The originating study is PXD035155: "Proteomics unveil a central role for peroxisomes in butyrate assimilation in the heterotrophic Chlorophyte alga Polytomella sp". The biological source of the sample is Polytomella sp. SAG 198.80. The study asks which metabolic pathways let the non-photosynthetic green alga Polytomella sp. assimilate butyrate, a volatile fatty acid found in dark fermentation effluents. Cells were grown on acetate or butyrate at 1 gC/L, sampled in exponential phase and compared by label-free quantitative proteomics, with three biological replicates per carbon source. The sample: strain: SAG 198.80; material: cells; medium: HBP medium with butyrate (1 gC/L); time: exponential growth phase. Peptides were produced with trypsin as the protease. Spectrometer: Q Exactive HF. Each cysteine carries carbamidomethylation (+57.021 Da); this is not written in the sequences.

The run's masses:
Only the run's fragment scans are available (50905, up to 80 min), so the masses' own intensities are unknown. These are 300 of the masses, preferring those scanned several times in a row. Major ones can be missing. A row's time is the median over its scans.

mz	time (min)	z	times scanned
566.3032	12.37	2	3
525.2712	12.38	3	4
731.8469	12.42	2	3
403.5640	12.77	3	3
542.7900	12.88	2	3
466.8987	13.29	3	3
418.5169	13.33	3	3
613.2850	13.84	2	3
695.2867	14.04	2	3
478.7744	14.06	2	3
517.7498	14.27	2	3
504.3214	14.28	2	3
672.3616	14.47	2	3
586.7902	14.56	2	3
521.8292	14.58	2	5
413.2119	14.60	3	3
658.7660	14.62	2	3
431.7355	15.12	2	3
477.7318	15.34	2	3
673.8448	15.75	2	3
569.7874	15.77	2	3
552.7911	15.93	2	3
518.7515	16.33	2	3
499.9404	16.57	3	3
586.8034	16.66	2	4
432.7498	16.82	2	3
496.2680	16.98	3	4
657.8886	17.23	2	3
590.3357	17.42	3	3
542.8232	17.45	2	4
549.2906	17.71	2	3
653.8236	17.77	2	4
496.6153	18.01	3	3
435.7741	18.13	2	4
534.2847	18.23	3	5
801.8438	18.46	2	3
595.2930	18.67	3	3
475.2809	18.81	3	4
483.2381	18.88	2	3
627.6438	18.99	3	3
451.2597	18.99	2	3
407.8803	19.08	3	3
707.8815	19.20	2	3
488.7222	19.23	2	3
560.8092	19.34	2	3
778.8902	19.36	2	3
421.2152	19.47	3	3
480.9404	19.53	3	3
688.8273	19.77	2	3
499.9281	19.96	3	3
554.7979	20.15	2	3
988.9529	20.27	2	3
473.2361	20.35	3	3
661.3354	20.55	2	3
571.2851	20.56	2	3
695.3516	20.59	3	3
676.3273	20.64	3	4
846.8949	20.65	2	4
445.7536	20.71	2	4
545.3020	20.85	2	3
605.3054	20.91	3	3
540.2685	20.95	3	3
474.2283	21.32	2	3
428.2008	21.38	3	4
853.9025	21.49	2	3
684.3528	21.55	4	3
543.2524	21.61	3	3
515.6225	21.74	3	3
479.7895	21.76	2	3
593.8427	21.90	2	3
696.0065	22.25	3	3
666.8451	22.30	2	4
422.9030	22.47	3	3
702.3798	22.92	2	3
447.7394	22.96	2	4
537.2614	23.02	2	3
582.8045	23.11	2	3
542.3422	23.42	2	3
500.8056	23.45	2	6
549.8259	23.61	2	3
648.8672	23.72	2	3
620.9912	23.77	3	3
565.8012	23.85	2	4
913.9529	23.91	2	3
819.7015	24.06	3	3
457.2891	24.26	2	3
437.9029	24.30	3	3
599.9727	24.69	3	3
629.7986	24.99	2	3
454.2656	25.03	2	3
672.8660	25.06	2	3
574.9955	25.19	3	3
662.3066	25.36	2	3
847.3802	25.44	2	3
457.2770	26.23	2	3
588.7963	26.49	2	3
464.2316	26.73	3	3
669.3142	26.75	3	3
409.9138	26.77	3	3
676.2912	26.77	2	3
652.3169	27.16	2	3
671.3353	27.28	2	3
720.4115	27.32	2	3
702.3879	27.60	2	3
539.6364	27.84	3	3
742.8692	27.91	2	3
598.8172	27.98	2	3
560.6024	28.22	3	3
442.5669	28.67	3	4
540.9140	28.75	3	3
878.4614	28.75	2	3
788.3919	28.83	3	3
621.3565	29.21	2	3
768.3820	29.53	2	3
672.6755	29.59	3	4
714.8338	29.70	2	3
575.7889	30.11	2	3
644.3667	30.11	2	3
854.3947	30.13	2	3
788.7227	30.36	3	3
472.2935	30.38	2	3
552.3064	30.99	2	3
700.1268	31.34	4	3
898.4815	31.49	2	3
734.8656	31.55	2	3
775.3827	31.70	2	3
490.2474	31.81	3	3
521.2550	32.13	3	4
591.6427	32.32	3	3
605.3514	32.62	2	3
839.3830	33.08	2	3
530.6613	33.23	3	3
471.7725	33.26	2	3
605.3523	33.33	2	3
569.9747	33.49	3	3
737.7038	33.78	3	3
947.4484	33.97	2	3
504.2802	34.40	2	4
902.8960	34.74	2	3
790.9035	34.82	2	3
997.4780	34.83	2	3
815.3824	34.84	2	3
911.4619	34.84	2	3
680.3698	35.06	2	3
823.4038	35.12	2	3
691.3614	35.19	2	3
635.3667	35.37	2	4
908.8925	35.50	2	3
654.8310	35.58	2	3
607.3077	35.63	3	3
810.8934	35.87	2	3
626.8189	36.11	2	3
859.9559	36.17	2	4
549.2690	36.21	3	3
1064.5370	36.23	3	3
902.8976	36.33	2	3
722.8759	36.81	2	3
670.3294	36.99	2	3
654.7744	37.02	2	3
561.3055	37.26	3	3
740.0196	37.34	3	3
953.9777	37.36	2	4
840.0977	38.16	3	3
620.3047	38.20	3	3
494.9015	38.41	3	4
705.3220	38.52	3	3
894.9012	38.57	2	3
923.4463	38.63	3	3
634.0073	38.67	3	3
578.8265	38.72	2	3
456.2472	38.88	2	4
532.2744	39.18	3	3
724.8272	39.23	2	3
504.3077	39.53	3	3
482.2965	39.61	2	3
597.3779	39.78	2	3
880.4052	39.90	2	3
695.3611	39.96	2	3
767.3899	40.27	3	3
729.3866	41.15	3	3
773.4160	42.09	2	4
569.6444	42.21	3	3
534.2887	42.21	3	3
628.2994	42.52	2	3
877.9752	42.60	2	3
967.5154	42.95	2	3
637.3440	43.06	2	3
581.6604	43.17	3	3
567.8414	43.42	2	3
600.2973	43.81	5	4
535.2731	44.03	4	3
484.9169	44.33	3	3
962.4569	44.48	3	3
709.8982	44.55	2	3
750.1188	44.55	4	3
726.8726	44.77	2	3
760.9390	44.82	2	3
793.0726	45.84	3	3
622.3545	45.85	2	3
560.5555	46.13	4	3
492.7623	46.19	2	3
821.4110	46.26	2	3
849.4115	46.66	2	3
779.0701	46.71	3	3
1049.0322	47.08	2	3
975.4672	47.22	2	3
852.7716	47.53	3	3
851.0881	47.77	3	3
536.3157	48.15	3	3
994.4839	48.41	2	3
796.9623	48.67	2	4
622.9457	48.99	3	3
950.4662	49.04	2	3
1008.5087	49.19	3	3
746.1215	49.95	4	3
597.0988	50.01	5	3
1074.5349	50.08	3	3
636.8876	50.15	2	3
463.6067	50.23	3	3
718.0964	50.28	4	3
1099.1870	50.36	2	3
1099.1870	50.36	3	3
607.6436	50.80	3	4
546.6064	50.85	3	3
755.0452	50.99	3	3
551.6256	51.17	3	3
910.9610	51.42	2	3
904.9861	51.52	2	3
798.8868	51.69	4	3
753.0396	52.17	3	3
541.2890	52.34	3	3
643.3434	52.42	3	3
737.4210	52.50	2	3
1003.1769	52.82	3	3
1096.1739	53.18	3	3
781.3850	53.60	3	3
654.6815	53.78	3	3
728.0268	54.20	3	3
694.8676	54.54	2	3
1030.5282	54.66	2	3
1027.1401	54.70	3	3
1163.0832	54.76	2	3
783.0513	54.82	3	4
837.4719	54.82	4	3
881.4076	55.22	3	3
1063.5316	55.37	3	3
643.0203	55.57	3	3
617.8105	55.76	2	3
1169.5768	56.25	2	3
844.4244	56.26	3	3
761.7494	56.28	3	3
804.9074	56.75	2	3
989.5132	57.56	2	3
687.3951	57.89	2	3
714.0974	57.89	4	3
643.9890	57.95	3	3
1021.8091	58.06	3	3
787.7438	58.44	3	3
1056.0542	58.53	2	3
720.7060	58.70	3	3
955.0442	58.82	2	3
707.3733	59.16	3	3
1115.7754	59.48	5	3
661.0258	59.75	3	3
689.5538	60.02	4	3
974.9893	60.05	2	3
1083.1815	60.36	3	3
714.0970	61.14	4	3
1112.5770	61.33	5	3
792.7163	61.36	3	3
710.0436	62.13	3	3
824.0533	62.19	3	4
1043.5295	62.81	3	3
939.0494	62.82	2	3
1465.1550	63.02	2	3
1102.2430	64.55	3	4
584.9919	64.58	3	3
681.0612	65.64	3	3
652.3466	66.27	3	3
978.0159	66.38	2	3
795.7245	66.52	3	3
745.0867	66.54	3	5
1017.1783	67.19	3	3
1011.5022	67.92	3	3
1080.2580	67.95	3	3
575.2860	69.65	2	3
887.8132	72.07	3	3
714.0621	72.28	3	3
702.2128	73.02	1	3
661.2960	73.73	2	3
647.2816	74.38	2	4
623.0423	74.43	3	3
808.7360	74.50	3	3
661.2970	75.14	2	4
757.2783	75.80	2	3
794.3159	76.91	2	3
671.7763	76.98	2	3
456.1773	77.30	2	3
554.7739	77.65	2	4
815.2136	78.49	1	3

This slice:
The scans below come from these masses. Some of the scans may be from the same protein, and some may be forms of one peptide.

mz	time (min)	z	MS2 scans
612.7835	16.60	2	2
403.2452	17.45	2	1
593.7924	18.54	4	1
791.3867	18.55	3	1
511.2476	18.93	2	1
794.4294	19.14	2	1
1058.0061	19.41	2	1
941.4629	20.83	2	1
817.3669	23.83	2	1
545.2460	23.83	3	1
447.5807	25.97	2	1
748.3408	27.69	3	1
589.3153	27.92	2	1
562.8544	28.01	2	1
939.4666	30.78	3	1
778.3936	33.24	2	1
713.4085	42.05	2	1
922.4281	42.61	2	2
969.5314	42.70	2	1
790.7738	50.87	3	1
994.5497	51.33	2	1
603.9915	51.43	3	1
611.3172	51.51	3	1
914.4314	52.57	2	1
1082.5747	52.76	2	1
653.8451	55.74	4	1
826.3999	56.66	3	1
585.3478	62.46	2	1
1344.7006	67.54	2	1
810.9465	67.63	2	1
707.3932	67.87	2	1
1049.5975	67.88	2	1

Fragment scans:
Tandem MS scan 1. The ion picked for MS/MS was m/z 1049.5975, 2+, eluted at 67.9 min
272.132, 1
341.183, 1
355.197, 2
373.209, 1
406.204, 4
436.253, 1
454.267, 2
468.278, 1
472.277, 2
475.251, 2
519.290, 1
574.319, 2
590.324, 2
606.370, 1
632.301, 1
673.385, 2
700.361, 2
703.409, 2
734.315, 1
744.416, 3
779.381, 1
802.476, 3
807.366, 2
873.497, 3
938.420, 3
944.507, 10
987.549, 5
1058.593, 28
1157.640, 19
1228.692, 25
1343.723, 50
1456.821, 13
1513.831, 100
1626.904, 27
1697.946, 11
Leading candidate: VSITAIGIDAVANAVLAIGSSR
ID confidence: near certain, 99%
From: Uncharacterized protein (PPAR00522_LOCUS380, A0A7S0UM43, Polytomella parva)
Fragment ions: 1513.83 [y16+], 1343.72 [y14+], 1058.59 [y11+], 1626.90 [y17+], 1228.69 [y13+], 1456.82 [y15+], 1697.95 [y18+], 987.55 [y10+], 406.20 [y4+], 802.48 [y8+], 454.27 [b5-H2O+], 703.41 [y7+], 590.32 [y6+], 472.28 [b5+], 373.21 [int SITA], 519.29 [y5+]

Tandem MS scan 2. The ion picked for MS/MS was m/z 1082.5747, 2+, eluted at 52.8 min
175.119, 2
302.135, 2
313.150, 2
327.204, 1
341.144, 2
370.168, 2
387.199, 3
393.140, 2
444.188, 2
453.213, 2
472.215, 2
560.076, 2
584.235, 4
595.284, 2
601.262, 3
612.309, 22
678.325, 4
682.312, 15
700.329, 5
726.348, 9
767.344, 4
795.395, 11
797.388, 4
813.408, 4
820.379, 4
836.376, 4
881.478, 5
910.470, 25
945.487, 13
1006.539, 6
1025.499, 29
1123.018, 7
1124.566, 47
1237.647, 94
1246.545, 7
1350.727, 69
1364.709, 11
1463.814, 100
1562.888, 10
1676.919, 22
Leading candidate: no reliable match

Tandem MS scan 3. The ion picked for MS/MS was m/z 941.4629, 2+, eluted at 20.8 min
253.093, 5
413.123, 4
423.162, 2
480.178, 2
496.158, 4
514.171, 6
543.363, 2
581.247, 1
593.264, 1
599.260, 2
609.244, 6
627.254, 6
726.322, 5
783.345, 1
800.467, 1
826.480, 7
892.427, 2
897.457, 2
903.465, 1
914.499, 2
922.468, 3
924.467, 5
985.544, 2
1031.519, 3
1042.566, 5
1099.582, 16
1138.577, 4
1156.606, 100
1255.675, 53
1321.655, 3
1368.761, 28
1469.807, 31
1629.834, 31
Leading candidate: DHCTLVGGGANQEAILAR
ID confidence: near certain, 99%
From: Uncharacterized protein (PPAR00522_LOCUS17685, A0A7S0VJG3, Polytomella parva)
Fragment ions: 1156.61 [y12+], 1255.68 [y13+], 1629.83 [y16+], 1469.81 [y15+], 1368.76 [y14+], 1099.58 [y11+], 627.25 [b5+], 609.24 [b5-H2O+], 514.17 [b4+], 726.32 [b6+], 253.09 [b2+], 1042.57 [y10+], 413.12 [b3+], 496.16 [b4-H2O+], 599.26 [a5+], 914.50 [y8+], 985.54 [y9+], 543.36 [y5+], 783.35 [b7+], 800.47 [y7+]

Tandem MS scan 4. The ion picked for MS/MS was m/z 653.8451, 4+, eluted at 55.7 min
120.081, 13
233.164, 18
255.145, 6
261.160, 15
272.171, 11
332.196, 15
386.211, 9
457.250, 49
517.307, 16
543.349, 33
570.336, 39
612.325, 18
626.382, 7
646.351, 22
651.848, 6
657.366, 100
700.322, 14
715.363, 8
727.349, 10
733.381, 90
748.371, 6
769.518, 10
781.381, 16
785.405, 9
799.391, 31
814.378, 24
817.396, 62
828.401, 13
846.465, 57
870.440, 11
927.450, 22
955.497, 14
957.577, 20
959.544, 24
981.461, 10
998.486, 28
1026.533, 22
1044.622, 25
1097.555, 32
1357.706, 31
Leading candidate: none found

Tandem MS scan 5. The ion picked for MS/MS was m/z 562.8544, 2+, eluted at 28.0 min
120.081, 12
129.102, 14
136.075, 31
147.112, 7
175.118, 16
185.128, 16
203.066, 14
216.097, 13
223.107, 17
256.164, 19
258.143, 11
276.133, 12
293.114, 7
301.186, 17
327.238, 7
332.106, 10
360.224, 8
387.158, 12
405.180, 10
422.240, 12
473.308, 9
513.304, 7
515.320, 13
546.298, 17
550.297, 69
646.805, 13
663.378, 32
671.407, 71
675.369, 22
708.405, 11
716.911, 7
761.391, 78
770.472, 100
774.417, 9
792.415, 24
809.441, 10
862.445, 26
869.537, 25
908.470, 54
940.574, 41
Leading candidate: LAAVVGVTIGPK
ID confidence: near certain, 99%
From: Uncharacterized protein (PPAR00522_LOCUS17685, A0A7S0VJG3, Polytomella parva)
Fragment ions: 770.47 [y8+], 671.41 [y7+], 940.57 [y10+], 869.54 [y9+], 256.16 [b3+], 301.19 [y3+], 185.13 [b2+], 129.10 [y1-H2O+], 515.32 [y5+], 258.14 [int GVT], 147.11 [y1+]

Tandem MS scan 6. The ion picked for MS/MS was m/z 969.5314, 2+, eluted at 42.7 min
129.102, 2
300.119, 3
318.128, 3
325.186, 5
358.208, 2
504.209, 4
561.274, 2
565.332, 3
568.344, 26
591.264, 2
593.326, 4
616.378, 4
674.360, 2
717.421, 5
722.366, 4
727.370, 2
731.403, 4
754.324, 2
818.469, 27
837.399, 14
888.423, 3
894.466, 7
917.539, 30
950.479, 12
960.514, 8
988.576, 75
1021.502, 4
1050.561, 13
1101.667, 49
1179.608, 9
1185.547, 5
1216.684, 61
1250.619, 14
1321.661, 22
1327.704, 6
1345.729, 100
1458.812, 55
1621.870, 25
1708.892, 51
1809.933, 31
Leading candidate: KTSYLEDIAVTTGATLVR
ID confidence: near certain, 99%
From: Uncharacterized protein (PPAR00522_LOCUS17685, A0A7S0VJG3, Polytomella parva)
Fragment ions: 1345.73 [y13+], 988.58 [y10+], 1216.68 [y12+], 1458.81 [y14+], 1708.89 [y16+], 1101.67 [y11+], 1809.93 [y17+], 917.54 [y9+], 818.47 [y8+], 1621.87 [y15+], 837.40 [b7+], 950.48 [b8+], 960.51 [precursor-H2O++], 1327.70 [y13-H2O+], 717.42 [y7+], 722.37 [b6+], 593.33 [b5+], 616.38 [y6+], 565.33 [a5+]

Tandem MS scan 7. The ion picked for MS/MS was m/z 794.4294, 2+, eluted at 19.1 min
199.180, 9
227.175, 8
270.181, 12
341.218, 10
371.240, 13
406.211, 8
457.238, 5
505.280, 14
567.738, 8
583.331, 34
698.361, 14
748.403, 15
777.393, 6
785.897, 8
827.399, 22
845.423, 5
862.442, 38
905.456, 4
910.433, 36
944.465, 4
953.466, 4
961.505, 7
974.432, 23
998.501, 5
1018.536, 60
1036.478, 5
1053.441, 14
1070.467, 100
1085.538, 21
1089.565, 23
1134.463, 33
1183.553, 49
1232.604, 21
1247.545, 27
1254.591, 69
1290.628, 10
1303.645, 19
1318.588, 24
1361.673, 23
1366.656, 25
Leading candidate: LIASNAGVNGSVVMQK
ID confidence: near certain, 99%
From: Uncharacterized protein (PPAR00522_LOCUS17685, A0A7S0VJG3, Polytomella parva)
Fragment ions: 1018.54 [y10+], 862.44 [y8+], 1361.67 [y14+], 1089.57 [y11+], 748.40 [y7+], 505.28 [y4+], 1290.63 [y13+], 199.18 [a2+], 406.21 [y3+], 227.18 [b2+], 961.51 [y9+], 845.42 [y8-NH3+]
Apparently also in the isolation window: GVIALCM(+15.99)EDGTLHR (2+, m/z 794.39): 270.18 [b3+], 341.22 [b4+], 583.33 [y5+], 698.36 [y6+], 827.40 [y7+], 974.43 [y8+], 1134.46 [y9+], 1247.55 [y10+], 1318.59 [y11+]

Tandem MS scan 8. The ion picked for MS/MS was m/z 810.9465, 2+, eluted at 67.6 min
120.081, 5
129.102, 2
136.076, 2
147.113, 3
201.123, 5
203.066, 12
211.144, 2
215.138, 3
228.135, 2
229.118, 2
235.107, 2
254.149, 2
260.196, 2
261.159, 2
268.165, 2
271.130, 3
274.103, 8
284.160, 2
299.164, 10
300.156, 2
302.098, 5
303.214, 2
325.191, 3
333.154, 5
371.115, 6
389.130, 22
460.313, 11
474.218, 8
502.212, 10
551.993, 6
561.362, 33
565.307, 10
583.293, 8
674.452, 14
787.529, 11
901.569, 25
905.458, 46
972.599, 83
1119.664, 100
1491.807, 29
Leading candidate: SDADLFANLITSLIK
ID confidence: near certain, 99%
From: Uncharacterized protein (PPAR00522_LOCUS14578, A0A7S0V5B5, Polytomella parva)
Fragment ions: 1119.66 [y10+], 972.60 [y9+], 561.36 [y5+], 901.57 [y8+], 389.13 [b4+], 203.07 [b2+], 787.53 [y7+], 460.31 [y4+], 502.21 [b5+], 274.10 [b3+], 474.22 [a5+], 371.12 [b4-H2O+], 333.15 [int FAN], 120.08 [imm. F], 302.10 [int DAD], 201.12 [int SL], 215.14 [int IT], 147.11 [y1+], 229.12 [int DL], 228.14 [int NL], 260.20 [y2+], 261.16 [int LF], 129.10 [y1-H2O+], 300.16 [int ADL]

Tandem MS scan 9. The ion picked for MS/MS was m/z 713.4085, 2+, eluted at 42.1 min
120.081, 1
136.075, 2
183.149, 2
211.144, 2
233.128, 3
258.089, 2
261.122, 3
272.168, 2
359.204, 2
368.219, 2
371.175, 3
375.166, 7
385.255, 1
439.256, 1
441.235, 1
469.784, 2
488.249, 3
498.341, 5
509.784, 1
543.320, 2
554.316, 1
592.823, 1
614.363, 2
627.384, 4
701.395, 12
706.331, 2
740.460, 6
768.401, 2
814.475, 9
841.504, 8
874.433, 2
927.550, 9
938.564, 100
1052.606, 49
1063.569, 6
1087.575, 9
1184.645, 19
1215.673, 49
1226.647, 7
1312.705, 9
Leading candidate: LPYNPTLEILPR
ID confidence: near certain, 99%
From: Glutathione synthase substrate-binding domain-containing protein (PPAR00522_LOCUS1200, A0A7S0UPY6, Polytomella parva)
Fragment ions: 938.56 [y8+], 1052.61 [y9+], 1215.67 [y10+], 1312.71 [y11+], 841.50 [y7+], 375.17 [int PYN], 740.46 [y6+], 498.34 [y4+], 627.38 [y5+], 233.13 [int PY-CO], 261.12 [int PY], 488.25 [b4+], 272.17 [y2+], 211.14 [b2+], 469.78 [y8++], 136.08 [imm. Y], 183.15 [a2+], 441.24 [int PTLE], 385.26 [y3+], 554.32 [int PTLEI]

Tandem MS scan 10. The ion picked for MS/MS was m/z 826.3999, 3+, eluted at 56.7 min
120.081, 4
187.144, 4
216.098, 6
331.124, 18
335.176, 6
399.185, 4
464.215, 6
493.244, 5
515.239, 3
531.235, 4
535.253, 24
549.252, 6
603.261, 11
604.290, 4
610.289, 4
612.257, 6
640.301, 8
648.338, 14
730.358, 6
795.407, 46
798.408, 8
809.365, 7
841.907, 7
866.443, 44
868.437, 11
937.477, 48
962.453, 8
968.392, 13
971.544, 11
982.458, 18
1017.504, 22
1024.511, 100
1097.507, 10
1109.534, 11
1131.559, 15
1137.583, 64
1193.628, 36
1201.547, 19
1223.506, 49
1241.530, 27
Leading candidate: TNDLAGDGTTTATVLSAAFIAEGMK with a sodium ion in place of a proton (+21.982 Da) (unlocalised)
ID confidence: very likely, 90%
From: Uncharacterized protein (PPAR00522_LOCUS17685, A0A7S0VJG3, Polytomella parva)
Fragment ions: 1024.51 [y10+], 1137.58 [y11+], 1223.51 [b13-H2O+], 937.48 [y9+], 795.41 [y7+], 866.44 [y8+], 1241.53 [b13+], 535.25 [y5+], 1017.50 [y21++], 331.12 [b3+], 1131.56 [y23++], 648.34 [y6+], 968.39 [b10+], 335.18 [y3+], 464.22 [y4+], 216.10 [b2+], 120.08 [imm. F], 515.24 [b5+]

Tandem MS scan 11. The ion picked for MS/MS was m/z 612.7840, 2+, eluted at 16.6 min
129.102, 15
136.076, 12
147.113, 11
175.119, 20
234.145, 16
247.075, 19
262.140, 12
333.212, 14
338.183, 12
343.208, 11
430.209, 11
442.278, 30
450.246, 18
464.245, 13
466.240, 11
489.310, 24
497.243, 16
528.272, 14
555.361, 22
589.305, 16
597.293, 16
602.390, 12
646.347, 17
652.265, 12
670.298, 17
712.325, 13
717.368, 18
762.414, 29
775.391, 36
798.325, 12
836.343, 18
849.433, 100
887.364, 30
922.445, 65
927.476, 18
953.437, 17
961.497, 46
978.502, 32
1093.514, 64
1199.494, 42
Leading candidate: MDESCLGVVSK
ID confidence: near certain, 99%
From: Uncharacterized protein (PPAR00522_LOCUS17685, A0A7S0VJG3, Polytomella parva)
Fragment ions: 849.43 [y8+], 1093.51 [y10+], 978.50 [y9+], 762.41 [y7+], 489.31 [y5+], 247.08 [b2+], 234.15 [y2+], 129.10 [y1-H2O+], 333.21 [y3+], 602.39 [y6+], 430.21 [int CLGV], 147.11 [y1+]

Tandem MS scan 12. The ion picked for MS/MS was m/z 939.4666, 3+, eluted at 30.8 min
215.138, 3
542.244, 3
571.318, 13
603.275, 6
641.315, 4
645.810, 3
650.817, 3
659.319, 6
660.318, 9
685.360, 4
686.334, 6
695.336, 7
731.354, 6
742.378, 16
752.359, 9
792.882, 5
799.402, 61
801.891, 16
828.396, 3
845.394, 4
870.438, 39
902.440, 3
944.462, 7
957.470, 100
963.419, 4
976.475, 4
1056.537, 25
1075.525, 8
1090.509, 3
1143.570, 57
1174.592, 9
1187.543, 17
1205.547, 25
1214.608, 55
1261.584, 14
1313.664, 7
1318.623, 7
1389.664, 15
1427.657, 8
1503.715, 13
Leading candidate: EISTEVKDSTDLANVASVSAGGNPEIGR
ID confidence: near certain, 99%
From: Uncharacterized protein (PPAR00522_LOCUS17685, A0A7S0VJG3, Polytomella parva)
Fragment ions: 957.47 [y10+], 799.40 [y8+], 1143.57 [y12+], 1214.61 [y13+], 870.44 [y9+], 1205.55 [b11+], 1056.54 [y11+], 1187.54 [b11-H2O+], 742.38 [y7+], 801.89 [b15++], 1389.66 [b13+], 1503.72 [b14+], 571.32 [y5+], 752.36 [b14++], 695.34 [b13++], 1318.62 [b12+], 1313.66 [y14+], 603.28 [b11++], 659.32 [b6+], 686.33 [b13-H2O++], 792.88 [b15-H2O++], 641.32 [b6-H2O+], 685.36 [y6+], 1090.51 [b10+], 542.24 [b5-H2O+], 215.14 [a2+], 902.44 [b8+], 828.40 [b16-H2O++], 650.82 [b12-H2O++]

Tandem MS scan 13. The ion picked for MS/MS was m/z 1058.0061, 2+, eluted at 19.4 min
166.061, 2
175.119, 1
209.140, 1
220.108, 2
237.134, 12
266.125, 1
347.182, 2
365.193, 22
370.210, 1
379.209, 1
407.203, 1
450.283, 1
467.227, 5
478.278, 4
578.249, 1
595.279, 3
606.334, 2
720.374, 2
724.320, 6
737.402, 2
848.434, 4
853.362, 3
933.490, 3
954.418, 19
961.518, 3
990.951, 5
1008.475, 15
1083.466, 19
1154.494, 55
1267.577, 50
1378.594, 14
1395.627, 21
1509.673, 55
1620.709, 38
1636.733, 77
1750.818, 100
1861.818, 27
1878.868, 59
Leading candidate: VHQIQNQLAETEQEYER
ID confidence: near certain, 99%
From: Uncharacterized protein (PPAR00522_LOCUS17685, A0A7S0VJG3, Polytomella parva)
Fragment ions: 1750.82 [y14+], 1878.87 [y15+], 1509.67 [y12+], 1154.49 [y9+], 1267.58 [y10+], 1620.71 [y13-NH3+], 365.19 [b3+], 1395.63 [y11+], 1083.47 [y8+], 954.42 [y7+], 1008.48 [y16++], 1378.59 [y11-NH3+], 237.13 [b2+], 724.32 [y5+], 467.23 [y3+], 478.28 [b4+], 848.43 [b7+], 853.36 [y6+], 961.52 [b8+], 720.37 [b6+], 606.33 [b5+], 347.18 [b3-H2O+], 578.25 [y4-H2O+], 266.13 [int HQ], 175.12 [y1+], 209.14 [a2+], 379.21 [int HQI], 450.28 [a4+], 370.21 [int QIQ]

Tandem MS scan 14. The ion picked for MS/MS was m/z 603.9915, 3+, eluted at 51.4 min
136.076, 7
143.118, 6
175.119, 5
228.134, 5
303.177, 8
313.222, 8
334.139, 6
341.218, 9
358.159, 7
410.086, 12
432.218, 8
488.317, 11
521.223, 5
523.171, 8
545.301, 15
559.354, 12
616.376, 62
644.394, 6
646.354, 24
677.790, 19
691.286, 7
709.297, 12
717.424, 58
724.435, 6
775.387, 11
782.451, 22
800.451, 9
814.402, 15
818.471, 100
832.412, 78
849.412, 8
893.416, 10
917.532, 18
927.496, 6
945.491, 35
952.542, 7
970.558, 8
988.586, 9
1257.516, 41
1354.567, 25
Relative to scan 6, the neutral mass is about 128.10 Da lighter. Shared peaks include scan 6's y6+, y7+, y8+, y9+ and y10+. Shifted by that mass: that scan's b7+ to 709.30 (b6+ here).
Leading candidate: TSYLEDIAVTTGATLVR
ID confidence: near certain, 99%
From: Uncharacterized protein (PPAR00522_LOCUS17685, A0A7S0VJG3, Polytomella parva)
Fragment ions: 818.47 [y8+], 616.38 [y6+], 717.42 [y7+], 917.53 [y9+], 559.35 [y5+], 709.30 [b6+], 488.32 [y4+], 893.42 [b8+], 988.59 [y10+], 800.45 [y8-H2O+], 970.56 [y10-H2O+], 358.16 [int LED], 691.29 [b6-H2O+], 136.08 [imm. Y], 334.14 [b3-H2O+], 175.12 [y1+], 521.22 [int YLED]

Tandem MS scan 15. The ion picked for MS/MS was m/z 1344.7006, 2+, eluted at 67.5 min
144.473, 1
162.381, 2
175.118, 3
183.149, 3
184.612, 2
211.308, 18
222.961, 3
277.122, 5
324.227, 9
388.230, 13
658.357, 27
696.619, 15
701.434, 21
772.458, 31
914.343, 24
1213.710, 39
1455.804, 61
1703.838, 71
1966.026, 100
Leading candidate: GNYPLLIM(+15.99)AEDIEQEALATLVVNR
ID confidence: very likely, 90%
From: Uncharacterized protein (PPAR00522_LOCUS17685, A0A7S0VJG3, Polytomella parva)
Fragment ions: 1455.80 [y13+], 1213.71 [y11+], 772.46 [y7+], 658.36 [b6+], 701.43 [y6+], 388.23 [y3+], 324.23 [int PLL], 175.12 [y1+]

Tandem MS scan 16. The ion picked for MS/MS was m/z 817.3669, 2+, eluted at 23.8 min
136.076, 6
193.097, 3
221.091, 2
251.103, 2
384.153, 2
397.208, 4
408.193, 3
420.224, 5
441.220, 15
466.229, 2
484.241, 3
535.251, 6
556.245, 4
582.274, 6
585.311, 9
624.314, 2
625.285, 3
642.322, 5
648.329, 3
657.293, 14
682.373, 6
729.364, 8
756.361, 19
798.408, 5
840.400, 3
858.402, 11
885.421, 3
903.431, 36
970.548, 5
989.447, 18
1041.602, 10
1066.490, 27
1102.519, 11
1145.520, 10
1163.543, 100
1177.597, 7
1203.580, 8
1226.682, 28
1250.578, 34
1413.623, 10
Leading candidate: GYYSPYFVTDHER
ID confidence: near certain, 99%
From: Uncharacterized protein (PPAR00522_LOCUS17685, A0A7S0VJG3, Polytomella parva)
Fragment ions: 1163.54 [y9+], 903.43 [y7+], 1250.58 [y10+], 1066.49 [y8+], 756.36 [y6+], 441.22 [y3+], 657.29 [y5+], 1413.62 [y11+], 582.27 [y9++], 136.08 [imm. Y], 556.25 [y4+], 408.19 [int PYF], 885.42 [y7-H2O+], 193.10 [a2+], 384.15 [b3+], 221.09 [b2+], 251.10 [int YS]

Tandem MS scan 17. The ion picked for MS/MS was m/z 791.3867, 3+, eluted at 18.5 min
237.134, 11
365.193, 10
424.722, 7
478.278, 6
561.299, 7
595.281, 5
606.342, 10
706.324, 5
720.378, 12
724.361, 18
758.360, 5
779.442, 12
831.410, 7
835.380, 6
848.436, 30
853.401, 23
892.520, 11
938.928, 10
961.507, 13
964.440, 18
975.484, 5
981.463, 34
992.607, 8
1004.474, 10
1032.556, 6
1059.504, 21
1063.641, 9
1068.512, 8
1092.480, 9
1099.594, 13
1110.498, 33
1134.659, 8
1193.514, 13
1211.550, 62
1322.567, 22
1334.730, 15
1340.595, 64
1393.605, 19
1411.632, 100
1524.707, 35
Against scan 13, the neutral mass is about 257.14 Da heavier. Shared peaks include scan 13's b2+, b3+, b4+, b6+ and b7+. Moved by the same mass: that scan's y3+ to 724.36 (y5+ here), y5+ to 981.46 (y7+ here), y6+ to 1110.50 (y8+ here), y7+ to 1211.55 (y9+ here), y8+ to 1340.60 (y10+ here).
Leading candidate: VHQIQNQLAETEQEYEREK
ID confidence: near certain, 99%
From: Uncharacterized protein (PPAR00522_LOCUS17685, A0A7S0VJG3, Polytomella parva)
Fragment ions: 1411.63 [y11+], 1340.60 [y10+], 1211.55 [y9+], 1524.71 [y12+], 981.46 [y7+], 1110.50 [y8+], 848.44 [b7+], 853.40 [y6+], 1059.50 [y17-H2O++], 724.36 [y5+], 964.44 [y7-NH3+], 720.38 [b6+], 237.13 [b2+], 365.19 [b3+], 1004.47 [y16++], 938.93 [y15-H2O++], 1068.51 [y17++], 831.41 [b7-NH3+], 424.72 [b7++], 561.30 [y4+], 1032.56 [b9+], 478.28 [b4+], 758.36 [y18+++], 706.32 [y11++]

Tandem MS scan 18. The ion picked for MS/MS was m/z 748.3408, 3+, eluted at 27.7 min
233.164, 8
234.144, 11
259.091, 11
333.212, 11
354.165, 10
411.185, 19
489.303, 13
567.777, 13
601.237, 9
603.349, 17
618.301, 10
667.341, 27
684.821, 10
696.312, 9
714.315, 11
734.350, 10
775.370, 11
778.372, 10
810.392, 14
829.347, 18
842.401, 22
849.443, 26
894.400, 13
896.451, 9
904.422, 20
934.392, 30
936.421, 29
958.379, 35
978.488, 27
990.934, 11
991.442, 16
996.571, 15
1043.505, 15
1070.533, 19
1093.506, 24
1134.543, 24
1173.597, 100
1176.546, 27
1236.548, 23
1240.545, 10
Against scan 11, this peptide measures about 1018.45 Da heavier. Recurring here: that scan's y2+, y3+, y5+, y8+, y9+ and y10+.
Leading candidate: EELGMSLDKM(+15.99)DESCLGVVSK
ID confidence: very likely, 90%
From: Uncharacterized protein (PPAR00522_LOCUS17685, A0A7S0VJG3, Polytomella parva)
Fragment ions: 936.42 [y17++], 978.49 [y9+], 1176.55 [y11-CH4SO+], 849.44 [y8+], 1093.51 [y10+], 842.40 [y15++], 904.42 [y17-CH4SO++], 411.19 [b4-H2O+], 810.39 [y15-CH4SO++], 489.30 [y5+], 333.21 [y3+], 234.14 [y2+], 259.09 [b2+], 1240.55 [y11+], 684.82 [y12++], 354.17 [b3-H2O+]
Apparently also in the isolation window: YGHNEIDEPM(+15.99)FTQPLM(+15.99)YK (3+, m/z 749.00): 601.24 [b5+], 667.34 [y5+], 714.32 [b6+], 829.35 [b7+], 896.45 [y7+], 958.38 [b8+]

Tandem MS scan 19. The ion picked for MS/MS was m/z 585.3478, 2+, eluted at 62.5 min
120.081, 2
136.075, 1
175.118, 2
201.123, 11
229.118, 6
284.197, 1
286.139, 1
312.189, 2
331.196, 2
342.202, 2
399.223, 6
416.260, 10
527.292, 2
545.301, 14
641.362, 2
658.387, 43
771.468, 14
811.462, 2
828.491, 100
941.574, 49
Leading candidate: DIIGILEGAIR
ID confidence: near certain, 99%
From: Uncharacterized protein (PPAR00522_LOCUS17685, A0A7S0VJG3, Polytomella parva)
Fragment ions: 828.49 [y8+], 941.57 [y9+], 658.39 [y6+], 545.30 [y5+], 771.47 [y7+], 201.12 [a2+], 416.26 [y4+], 399.22 [b4+], 229.12 [b2+], 641.36 [y6-NH3+], 527.29 [y5-H2O+], 175.12 [y1+], 342.20 [b3+], 284.20 [int IIG]

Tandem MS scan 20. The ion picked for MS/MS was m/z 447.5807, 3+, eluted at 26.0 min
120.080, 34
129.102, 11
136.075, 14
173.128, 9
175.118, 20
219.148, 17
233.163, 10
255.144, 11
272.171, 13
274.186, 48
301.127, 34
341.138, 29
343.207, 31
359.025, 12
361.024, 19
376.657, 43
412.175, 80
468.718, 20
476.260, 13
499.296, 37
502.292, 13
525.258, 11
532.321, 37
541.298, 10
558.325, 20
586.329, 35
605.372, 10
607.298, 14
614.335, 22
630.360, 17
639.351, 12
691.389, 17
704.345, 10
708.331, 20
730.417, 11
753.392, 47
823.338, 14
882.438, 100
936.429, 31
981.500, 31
Leading candidate: VFLVENHLDVR
ID confidence: near certain, 99%
From: Uncharacterized protein (PPAR00522_LOCUS380, A0A7S0UM43, Polytomella parva)
Fragment ions: 882.44 [y7+], 274.19 [y2+], 753.39 [y6+], 120.08 [imm. F], 981.50 [y8+], 175.12 [y1+], 219.15 [a2+], 502.29 [y4+], 639.35 [y5+]

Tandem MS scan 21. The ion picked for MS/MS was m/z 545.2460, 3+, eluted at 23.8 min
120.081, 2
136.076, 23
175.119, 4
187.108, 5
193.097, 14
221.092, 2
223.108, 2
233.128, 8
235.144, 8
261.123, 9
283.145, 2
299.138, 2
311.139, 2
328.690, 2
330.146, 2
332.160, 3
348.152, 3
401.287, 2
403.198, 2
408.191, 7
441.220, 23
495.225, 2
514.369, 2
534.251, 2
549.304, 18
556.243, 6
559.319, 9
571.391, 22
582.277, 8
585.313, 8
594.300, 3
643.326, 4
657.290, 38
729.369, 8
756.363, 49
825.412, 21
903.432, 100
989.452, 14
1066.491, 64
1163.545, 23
Same neutral mass as scan 16, in a different charge state and at about the same time. The peaks in common include that scan's y3+, y4+, y5+, y6+, y7+, y8+, y9+ and y9++.
Leading candidate: GYYSPYFVTDHER
ID confidence: near certain, 99%
From: Uncharacterized protein (PPAR00522_LOCUS17685, A0A7S0VJG3, Polytomella parva)
Fragment ions: 903.43 [y7+], 1066.49 [y8+], 756.36 [y6+], 657.29 [y5+], 136.08 [imm. Y], 1163.55 [y9+], 441.22 [y3+], 193.10 [a2+], 261.12 [int PY], 582.28 [y9++], 233.13 [int PY-CO], 408.19 [int PYF], 556.24 [y4+], 175.12 [y1+], 348.15 [int YSP], 283.15 [int YF-CO], 330.15 [int YSP-H2O], 221.09 [b2+], 311.14 [int YF], 495.23 [int SPYF], 120.08 [imm. F]
Apparently also in the isolation window: SLAHGQAGENVGLLIR (3+, m/z 545.64): 401.29 [y3+], 514.37 [y4+], 571.39 [y5+], 594.30 [b6+]

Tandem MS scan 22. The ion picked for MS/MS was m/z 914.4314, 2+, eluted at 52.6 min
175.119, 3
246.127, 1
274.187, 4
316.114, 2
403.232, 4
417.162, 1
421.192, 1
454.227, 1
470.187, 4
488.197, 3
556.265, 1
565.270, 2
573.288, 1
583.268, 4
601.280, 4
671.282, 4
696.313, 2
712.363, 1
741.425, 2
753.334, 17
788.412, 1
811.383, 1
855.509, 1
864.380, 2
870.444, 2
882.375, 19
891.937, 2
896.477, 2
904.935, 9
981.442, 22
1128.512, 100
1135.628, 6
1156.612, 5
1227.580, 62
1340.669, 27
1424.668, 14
Leading candidate: TAEDALVFVEGMQFDR
ID confidence: near certain, 99%
From: Uncharacterized protein (PPAR00522_LOCUS17685, A0A7S0VJG3, Polytomella parva)
Fragment ions: 1128.51 [y9+], 1227.58 [y10+], 1340.67 [y11+], 981.44 [y8+], 882.38 [y7+], 753.33 [y6+], 601.28 [b6+], 583.27 [b6-H2O+], 470.19 [b5-H2O+], 175.12 [y1+], 488.20 [b5+], 316.11 [int AED], 565.27 [y4+], 696.31 [y5+], 573.29 [a6+], 417.16 [b4+]

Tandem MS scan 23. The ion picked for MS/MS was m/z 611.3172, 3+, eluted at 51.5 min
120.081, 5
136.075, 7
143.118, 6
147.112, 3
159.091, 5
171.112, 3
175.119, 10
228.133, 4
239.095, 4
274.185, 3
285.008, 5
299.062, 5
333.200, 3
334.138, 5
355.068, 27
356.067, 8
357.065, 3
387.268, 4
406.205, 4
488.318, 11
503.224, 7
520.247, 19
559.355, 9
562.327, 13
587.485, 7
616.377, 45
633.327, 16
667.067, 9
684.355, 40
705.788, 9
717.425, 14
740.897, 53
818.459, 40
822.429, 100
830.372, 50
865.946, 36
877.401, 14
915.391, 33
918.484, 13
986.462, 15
Compared with scan 14, this peptide measures about 21.98 Da heavier. Shared peaks include scan 14's y1+, y4+, y5+, y6+, y7+ and y8+. Shifted by that mass: that scan's b8+ to 915.39.
Leading candidate: TSYLEDIAVTTGATLVR + a sodium ion in place of a proton (+21.982 Da) (site open)
ID confidence: very likely, 90%
From: Uncharacterized protein (PPAR00522_LOCUS17685, A0A7S0VJG3, Polytomella parva)
Fragment ions: 822.43 [y15++], 740.90 [y14++], 616.38 [y6+], 684.36 [y13++], 818.46 [y8+], 865.95 [y16++], 915.39 [b8+], 717.43 [y7+], 488.32 [y4+], 175.12 [y1+], 559.36 [y5+], 136.08 [imm. Y], 143.12 [int AV-CO], 334.14 [b3-H2O+], 387.27 [y3+], 171.11 [int AV], 274.19 [y2+]

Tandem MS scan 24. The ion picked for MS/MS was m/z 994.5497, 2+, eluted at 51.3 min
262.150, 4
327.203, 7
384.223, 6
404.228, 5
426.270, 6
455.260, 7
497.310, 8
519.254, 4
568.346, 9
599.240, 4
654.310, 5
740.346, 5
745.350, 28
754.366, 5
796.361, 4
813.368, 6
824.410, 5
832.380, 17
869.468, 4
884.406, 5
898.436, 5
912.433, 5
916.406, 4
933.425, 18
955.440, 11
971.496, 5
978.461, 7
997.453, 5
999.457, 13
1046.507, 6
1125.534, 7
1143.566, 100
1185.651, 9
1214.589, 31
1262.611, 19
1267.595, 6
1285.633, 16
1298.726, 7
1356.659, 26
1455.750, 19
Leading candidate: unknown

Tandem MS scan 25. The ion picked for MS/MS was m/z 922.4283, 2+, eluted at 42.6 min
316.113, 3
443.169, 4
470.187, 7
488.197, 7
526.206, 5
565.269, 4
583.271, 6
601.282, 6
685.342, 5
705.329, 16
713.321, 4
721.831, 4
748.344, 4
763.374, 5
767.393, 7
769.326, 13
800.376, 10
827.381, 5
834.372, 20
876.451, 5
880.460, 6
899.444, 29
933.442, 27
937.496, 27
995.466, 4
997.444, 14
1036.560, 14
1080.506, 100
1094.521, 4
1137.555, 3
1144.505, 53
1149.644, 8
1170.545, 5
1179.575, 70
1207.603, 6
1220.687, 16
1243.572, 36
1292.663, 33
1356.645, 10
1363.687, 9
Against scan 22, the neutral mass is about 15.99 Da heavier. The peaks in common include that scan's b5+, b6+ and y4+. Shifted by that mass: that scan's y6+ to 769.33, y8+ to 997.44, y9+ to 1144.51, y10+ to 1243.57, y11+ to 1356.65.
Leading candidate: TAEDALVFVEGM(+15.99)QFDR
ID confidence: very likely, 90%
From: Uncharacterized protein (PPAR00522_LOCUS17685, A0A7S0VJG3, Polytomella parva)
Fragment ions: 1080.51 [y9-CH4SO+], 1179.58 [y10-CH4SO+], 1144.51 [y9+], 1243.57 [y10+], 1292.66 [y11-CH4SO+], 933.44 [y8-CH4SO+], 834.37 [y7-CH4SO+], 705.33 [y6-CH4SO+], 997.44 [y8+], 769.33 [y6+], 1356.65 [y11+], 1363.69 [y12-CH4SO+], 470.19 [b5-H2O+], 488.20 [b5+], 583.27 [b6-H2O+], 601.28 [b6+], 827.38 [y14-H2O++], 565.27 [y4+], 316.11 [int AED]

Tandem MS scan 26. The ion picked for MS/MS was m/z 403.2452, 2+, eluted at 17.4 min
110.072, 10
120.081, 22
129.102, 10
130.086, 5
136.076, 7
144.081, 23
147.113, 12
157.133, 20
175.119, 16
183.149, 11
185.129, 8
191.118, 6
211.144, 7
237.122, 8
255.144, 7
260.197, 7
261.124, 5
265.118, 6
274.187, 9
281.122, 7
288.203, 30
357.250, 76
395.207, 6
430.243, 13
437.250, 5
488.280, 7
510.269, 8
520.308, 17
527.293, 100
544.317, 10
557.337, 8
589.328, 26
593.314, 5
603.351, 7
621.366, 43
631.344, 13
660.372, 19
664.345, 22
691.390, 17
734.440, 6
Leading candidate: ALTYPIK
ID confidence: near certain, 99%
From: Uncharacterized protein (PPAR00522_LOCUS17685, A0A7S0VJG3, Polytomella parva)
Fragment ions: 357.25 [y3+], 621.37 [y5+], 157.13 [a2+], 520.31 [y4+], 147.11 [y1+], 129.10 [y1-H2O+], 185.13 [b2+], 136.08 [imm. Y], 603.35 [y5-H2O+], 260.20 [y2+], 734.44 [y6+], 130.09 [y1-NH3+]

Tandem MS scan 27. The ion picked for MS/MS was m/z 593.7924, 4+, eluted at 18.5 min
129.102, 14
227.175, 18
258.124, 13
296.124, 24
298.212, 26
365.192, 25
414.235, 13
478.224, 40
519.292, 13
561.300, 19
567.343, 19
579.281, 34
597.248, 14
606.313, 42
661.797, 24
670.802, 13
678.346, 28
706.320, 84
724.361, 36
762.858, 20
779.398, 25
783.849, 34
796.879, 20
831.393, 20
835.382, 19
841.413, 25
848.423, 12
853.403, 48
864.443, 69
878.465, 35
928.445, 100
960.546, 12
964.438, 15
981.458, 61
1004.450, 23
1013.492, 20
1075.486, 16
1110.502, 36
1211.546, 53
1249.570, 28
The same neutral mass as scan 17, at another charge and at about the same time. Recurring here: scan 17's b7+, y4+, y5+, y6+, y7+, y8+, y9+ and y11++.
Leading candidate: VHQIQNQLAETEQEYEREK
ID confidence: near certain, 99%
From: Uncharacterized protein (PPAR00522_LOCUS17685, A0A7S0VJG3, Polytomella parva)
Fragment ions: 706.32 [y11++], 981.46 [y7+], 1211.55 [y9+], 853.40 [y6+], 724.36 [y5+], 1110.50 [y8+], 365.19 [b3+], 661.80 [y10-H2O++], 762.86 [y12++], 561.30 [y4+], 835.38 [y6-H2O+], 964.44 [y7-NH3+], 129.10 [y1-H2O+], 670.80 [y10++], 848.42 [b7+]
Apparently also in the isolation window: AWSYVTPM(+15.99)SK (2+, m/z 593.28): 258.12 [b2+], 579.28 [y5+], 678.35 [y6+], 841.41 [y7+], 928.45 [y8+]

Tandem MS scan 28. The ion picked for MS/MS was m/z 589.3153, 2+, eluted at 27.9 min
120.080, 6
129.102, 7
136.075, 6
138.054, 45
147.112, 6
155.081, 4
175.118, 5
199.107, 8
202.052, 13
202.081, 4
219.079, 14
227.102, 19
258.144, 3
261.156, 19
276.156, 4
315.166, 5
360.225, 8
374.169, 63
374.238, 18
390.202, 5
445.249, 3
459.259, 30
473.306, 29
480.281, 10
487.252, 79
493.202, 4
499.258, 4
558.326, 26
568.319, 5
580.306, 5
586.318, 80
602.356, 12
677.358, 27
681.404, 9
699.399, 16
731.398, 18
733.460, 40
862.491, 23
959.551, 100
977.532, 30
Leading candidate: AM(+15.99)PEFIVINK
ID confidence: near certain, 99%
From: Uncharacterized protein (PPAR00522_LOCUS380, A0A7S0UM43, Polytomella parva)
Fragment ions: 959.55 [y8+], 586.32 [int PEFIV], 487.25 [int PEFI], 374.17 [int PEF], 733.46 [y6+], 473.31 [y4+], 862.49 [y7+], 261.16 [y2+], 374.24 [y3+], 699.40 [int PEFIVI], 219.08 [b2+], 480.28 [y8++], 360.23 [int FIV], 129.10 [y1-H2O+], 120.08 [imm. F], 147.11 [y1+], 580.31 [precursor-H2O++], 390.20 [int EFI], 155.08 [b2-CH4SO+]

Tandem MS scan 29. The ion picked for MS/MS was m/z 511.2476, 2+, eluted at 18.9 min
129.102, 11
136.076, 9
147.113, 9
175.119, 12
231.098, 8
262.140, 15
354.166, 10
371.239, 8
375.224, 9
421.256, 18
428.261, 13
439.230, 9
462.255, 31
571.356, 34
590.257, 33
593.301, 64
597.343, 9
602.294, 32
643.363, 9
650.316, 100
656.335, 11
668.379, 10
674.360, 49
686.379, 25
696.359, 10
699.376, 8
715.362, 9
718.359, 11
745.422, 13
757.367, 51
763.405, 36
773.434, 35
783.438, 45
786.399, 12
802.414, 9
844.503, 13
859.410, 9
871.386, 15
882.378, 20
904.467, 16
Leading candidate: EELGMSLDK
ID confidence: near certain, 99%
From: Uncharacterized protein (PPAR00522_LOCUS17685, A0A7S0VJG3, Polytomella parva)
Fragment ions: 650.32 [y6+], 593.30 [y5+], 763.41 [y7+], 462.26 [y4+], 262.14 [y2+], 129.10 [y1-H2O+], 354.17 [b3-H2O+], 147.11 [y1+], 375.22 [y3+], 231.10 [a2+]

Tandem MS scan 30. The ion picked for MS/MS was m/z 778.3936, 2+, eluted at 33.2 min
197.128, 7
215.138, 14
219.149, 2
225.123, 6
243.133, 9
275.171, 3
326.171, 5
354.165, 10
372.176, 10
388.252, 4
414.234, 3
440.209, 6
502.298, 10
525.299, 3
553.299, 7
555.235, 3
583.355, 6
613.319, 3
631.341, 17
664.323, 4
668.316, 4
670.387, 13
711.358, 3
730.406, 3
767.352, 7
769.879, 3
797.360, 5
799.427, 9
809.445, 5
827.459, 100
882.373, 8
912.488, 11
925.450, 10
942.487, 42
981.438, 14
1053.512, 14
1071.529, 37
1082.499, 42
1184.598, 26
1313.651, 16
Leading candidate: EIELEDPVENIGAK
ID confidence: near certain, 99%
From: Uncharacterized protein (PPAR00522_LOCUS17685, A0A7S0VJG3, Polytomella parva)
Fragment ions: 827.46 [y8+], 942.49 [y9+], 1071.53 [y10+], 631.34 [y6+], 1313.65 [y12+], 215.14 [a2+], 1053.51 [y10-H2O+], 354.17 [b3-H2O+], 372.18 [b3+], 502.30 [y5+], 925.45 [b8+], 243.13 [b2+], 553.30 [int PVENI], 197.13 [int PV], 225.12 [b2-H2O+], 440.21 [int PVEN], 809.45 [y8-H2O+], 326.17 [int PVE], 388.25 [y4+], 414.23 [y8++], 275.17 [y3+], 730.41 [y7+], 769.88 [precursor-NH3++]

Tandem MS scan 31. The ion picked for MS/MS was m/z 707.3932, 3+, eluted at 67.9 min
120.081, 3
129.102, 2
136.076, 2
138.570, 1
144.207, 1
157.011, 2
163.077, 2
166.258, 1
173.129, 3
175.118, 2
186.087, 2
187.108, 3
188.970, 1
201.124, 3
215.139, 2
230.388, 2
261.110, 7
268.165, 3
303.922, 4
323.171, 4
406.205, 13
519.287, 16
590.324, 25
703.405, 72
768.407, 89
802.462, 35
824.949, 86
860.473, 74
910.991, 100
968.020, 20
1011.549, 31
Relative to scan 1, this peptide measures about 21.98 Da heavier. The peaks in common include that scan's y4+, y5+, y6+, y7+ and y8+.
Leading candidate: VSITAIGIDAVANAVLAIGSSR with a sodium ion in place of a proton (+21.982 Da) (unlocalised)
ID confidence: very likely, 90%
From: Uncharacterized protein (PPAR00522_LOCUS380, A0A7S0UM43, Polytomella parva)
Fragment ions: 910.99 [y19++], 768.41 [y16++], 824.95 [y17++], 860.47 [y18++], 703.41 [y7+], 802.46 [y8+], 590.32 [y6+], 519.29 [y5+], 406.21 [y4+], 201.12 [int SI], 187.11 [b2+], 173.13 [int SI-CO], 175.12 [y1+], 215.14 [int IT], 186.09 [int AN]

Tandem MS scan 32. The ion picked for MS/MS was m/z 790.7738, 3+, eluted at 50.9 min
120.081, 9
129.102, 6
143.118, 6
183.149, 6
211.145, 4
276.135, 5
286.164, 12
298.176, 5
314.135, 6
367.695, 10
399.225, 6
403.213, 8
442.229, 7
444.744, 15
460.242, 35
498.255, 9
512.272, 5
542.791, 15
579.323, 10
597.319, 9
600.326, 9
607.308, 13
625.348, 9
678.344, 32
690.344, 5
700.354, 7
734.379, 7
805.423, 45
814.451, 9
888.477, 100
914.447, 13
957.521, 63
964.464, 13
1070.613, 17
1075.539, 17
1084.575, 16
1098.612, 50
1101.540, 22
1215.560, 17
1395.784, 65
Leading candidate: GIPESALVHAPLSPLPIAFPTDK
ID confidence: very likely, 90%
From: Glutathione synthase substrate-binding domain-containing protein (PPAR00522_LOCUS1200, A0A7S0UPY6, Polytomella parva)
Fragment ions: 888.48 [y8+], 1395.78 [y13+], 957.52 [b10-H2O+], 1098.61 [y10+], 460.24 [y4+], 678.34 [y6+], 444.74 [y8++], 607.31 [y5+], 120.08 [imm. F], 498.26 [int PESAL], 597.32 [int PESALV], 442.23 [y4-H2O+], 129.10 [y1-H2O+], 183.15 [int IP-CO], 314.14 [int PES], 143.12 [a2+], 298.18 [int PLS], 211.15 [int IP]

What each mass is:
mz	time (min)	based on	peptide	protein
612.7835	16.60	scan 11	MDESCLGVVSK	Uncharacterized protein (A0A7S0VJG3)
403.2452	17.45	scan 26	ALTYPIK	Uncharacterized protein (A0A7S0VJG3)
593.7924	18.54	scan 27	VHQIQNQLAETEQEYEREK	Uncharacterized protein (A0A7S0VJG3)
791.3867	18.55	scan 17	VHQIQNQLAETEQEYEREK	Uncharacterized protein (A0A7S0VJG3)
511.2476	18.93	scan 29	EELGMSLDK	Uncharacterized protein (A0A7S0VJG3)
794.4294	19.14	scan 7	LIASNAGVNGSVVMQK	Uncharacterized protein (A0A7S0VJG3)
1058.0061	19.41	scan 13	VHQIQNQLAETEQEYER	Uncharacterized protein (A0A7S0VJG3)
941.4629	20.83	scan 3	DHCTLVGGGANQEAILAR	Uncharacterized protein (A0A7S0VJG3)
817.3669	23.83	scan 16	GYYSPYFVTDHER	Uncharacterized protein (A0A7S0VJG3)
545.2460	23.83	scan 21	GYYSPYFVTDHER	Uncharacterized protein (A0A7S0VJG3)
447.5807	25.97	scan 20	VFLVENHLDVR	Uncharacterized protein (A0A7S0UM43)
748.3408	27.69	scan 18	EELGMSLDKM(+15.99)DESCLGVVSK	Uncharacterized protein (A0A7S0VJG3)
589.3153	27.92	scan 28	AM(+15.99)PEFIVINK	Uncharacterized protein (A0A7S0UM43)
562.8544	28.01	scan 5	LAAVVGVTIGPK	Uncharacterized protein (A0A7S0VJG3)
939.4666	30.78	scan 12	EISTEVKDSTDLANVASVSAGGNPEIGR	Uncharacterized protein (A0A7S0VJG3)
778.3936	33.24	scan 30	EIELEDPVENIGAK	Uncharacterized protein (A0A7S0VJG3)
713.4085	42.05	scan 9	LPYNPTLEILPR	Glutathione synthase substrate-binding domain-containing protein (A0A7S0UPY6)
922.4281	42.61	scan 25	TAEDALVFVEGM(+15.99)QFDR	Uncharacterized protein (A0A7S0VJG3)
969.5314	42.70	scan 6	KTSYLEDIAVTTGATLVR	Uncharacterized protein (A0A7S0VJG3)
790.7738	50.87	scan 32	GIPESALVHAPLSPLPIAFPTDK	Glutathione synthase substrate-binding domain-containing protein (A0A7S0UPY6)
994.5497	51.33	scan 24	not assigned	-
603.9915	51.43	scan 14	TSYLEDIAVTTGATLVR	Uncharacterized protein (A0A7S0VJG3)
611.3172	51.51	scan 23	TSYLEDIAVTTGATLVR with a sodium ion in place of a proton (+21.982 Da) (unlocalised)	Uncharacterized protein (A0A7S0VJG3)
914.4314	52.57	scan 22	TAEDALVFVEGMQFDR	Uncharacterized protein (A0A7S0VJG3)
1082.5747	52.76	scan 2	not assigned	-
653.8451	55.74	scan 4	not assigned	-
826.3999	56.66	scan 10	TNDLAGDGTTTATVLSAAFIAEGMK with a sodium ion in place of a proton (+21.982 Da) (unlocalised)	Uncharacterized protein (A0A7S0VJG3)
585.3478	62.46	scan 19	DIIGILEGAIR	Uncharacterized protein (A0A7S0VJG3)
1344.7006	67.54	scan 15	GNYPLLIM(+15.99)AEDIEQEALATLVVNR	Uncharacterized protein (A0A7S0VJG3)
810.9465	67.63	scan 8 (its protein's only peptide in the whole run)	SDADLFANLITSLIK	Uncharacterized protein (A0A7S0V5B5) (rests on one peptide)
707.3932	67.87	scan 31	VSITAIGIDAVANAVLAIGSSR and a sodium ion in place of a proton (+21.982 Da), position not fixed by the fragments	Uncharacterized protein (A0A7S0UM43)
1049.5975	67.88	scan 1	VSITAIGIDAVANAVLAIGSSR	Uncharacterized protein (A0A7S0UM43)

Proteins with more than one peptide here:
- Scans 1, 20, 28 and 31: 3 peptides of Uncharacterized protein (PPAR00522_LOCUS380, A0A7S0UM43, Polytomella parva). These scans cover residues 127-169 of its 215 residues.
- Scans 3, 5, 6, 7, 10, 11, 12, 13, 14, 15, 16, 17, 18, 19, 21, 22, 23, 25, 26, 27, 29 and 30: 18 peptides of Uncharacterized protein (PPAR00522_LOCUS17685, A0A7S0VJG3, Polytomella parva). These scans cover residues 58-69, 94-107, 116-140, 168-195, 217-245, 267-301, 320-357, 363-399 and 483-505 of its 585 residues.
- Scans 9 and 32: 2 peptides of Glutathione synthase substrate-binding domain-containing protein (PPAR00522_LOCUS1200, A0A7S0UPY6, Polytomella parva). These scans cover residues 147-169 and 294-305 of its 381 residues.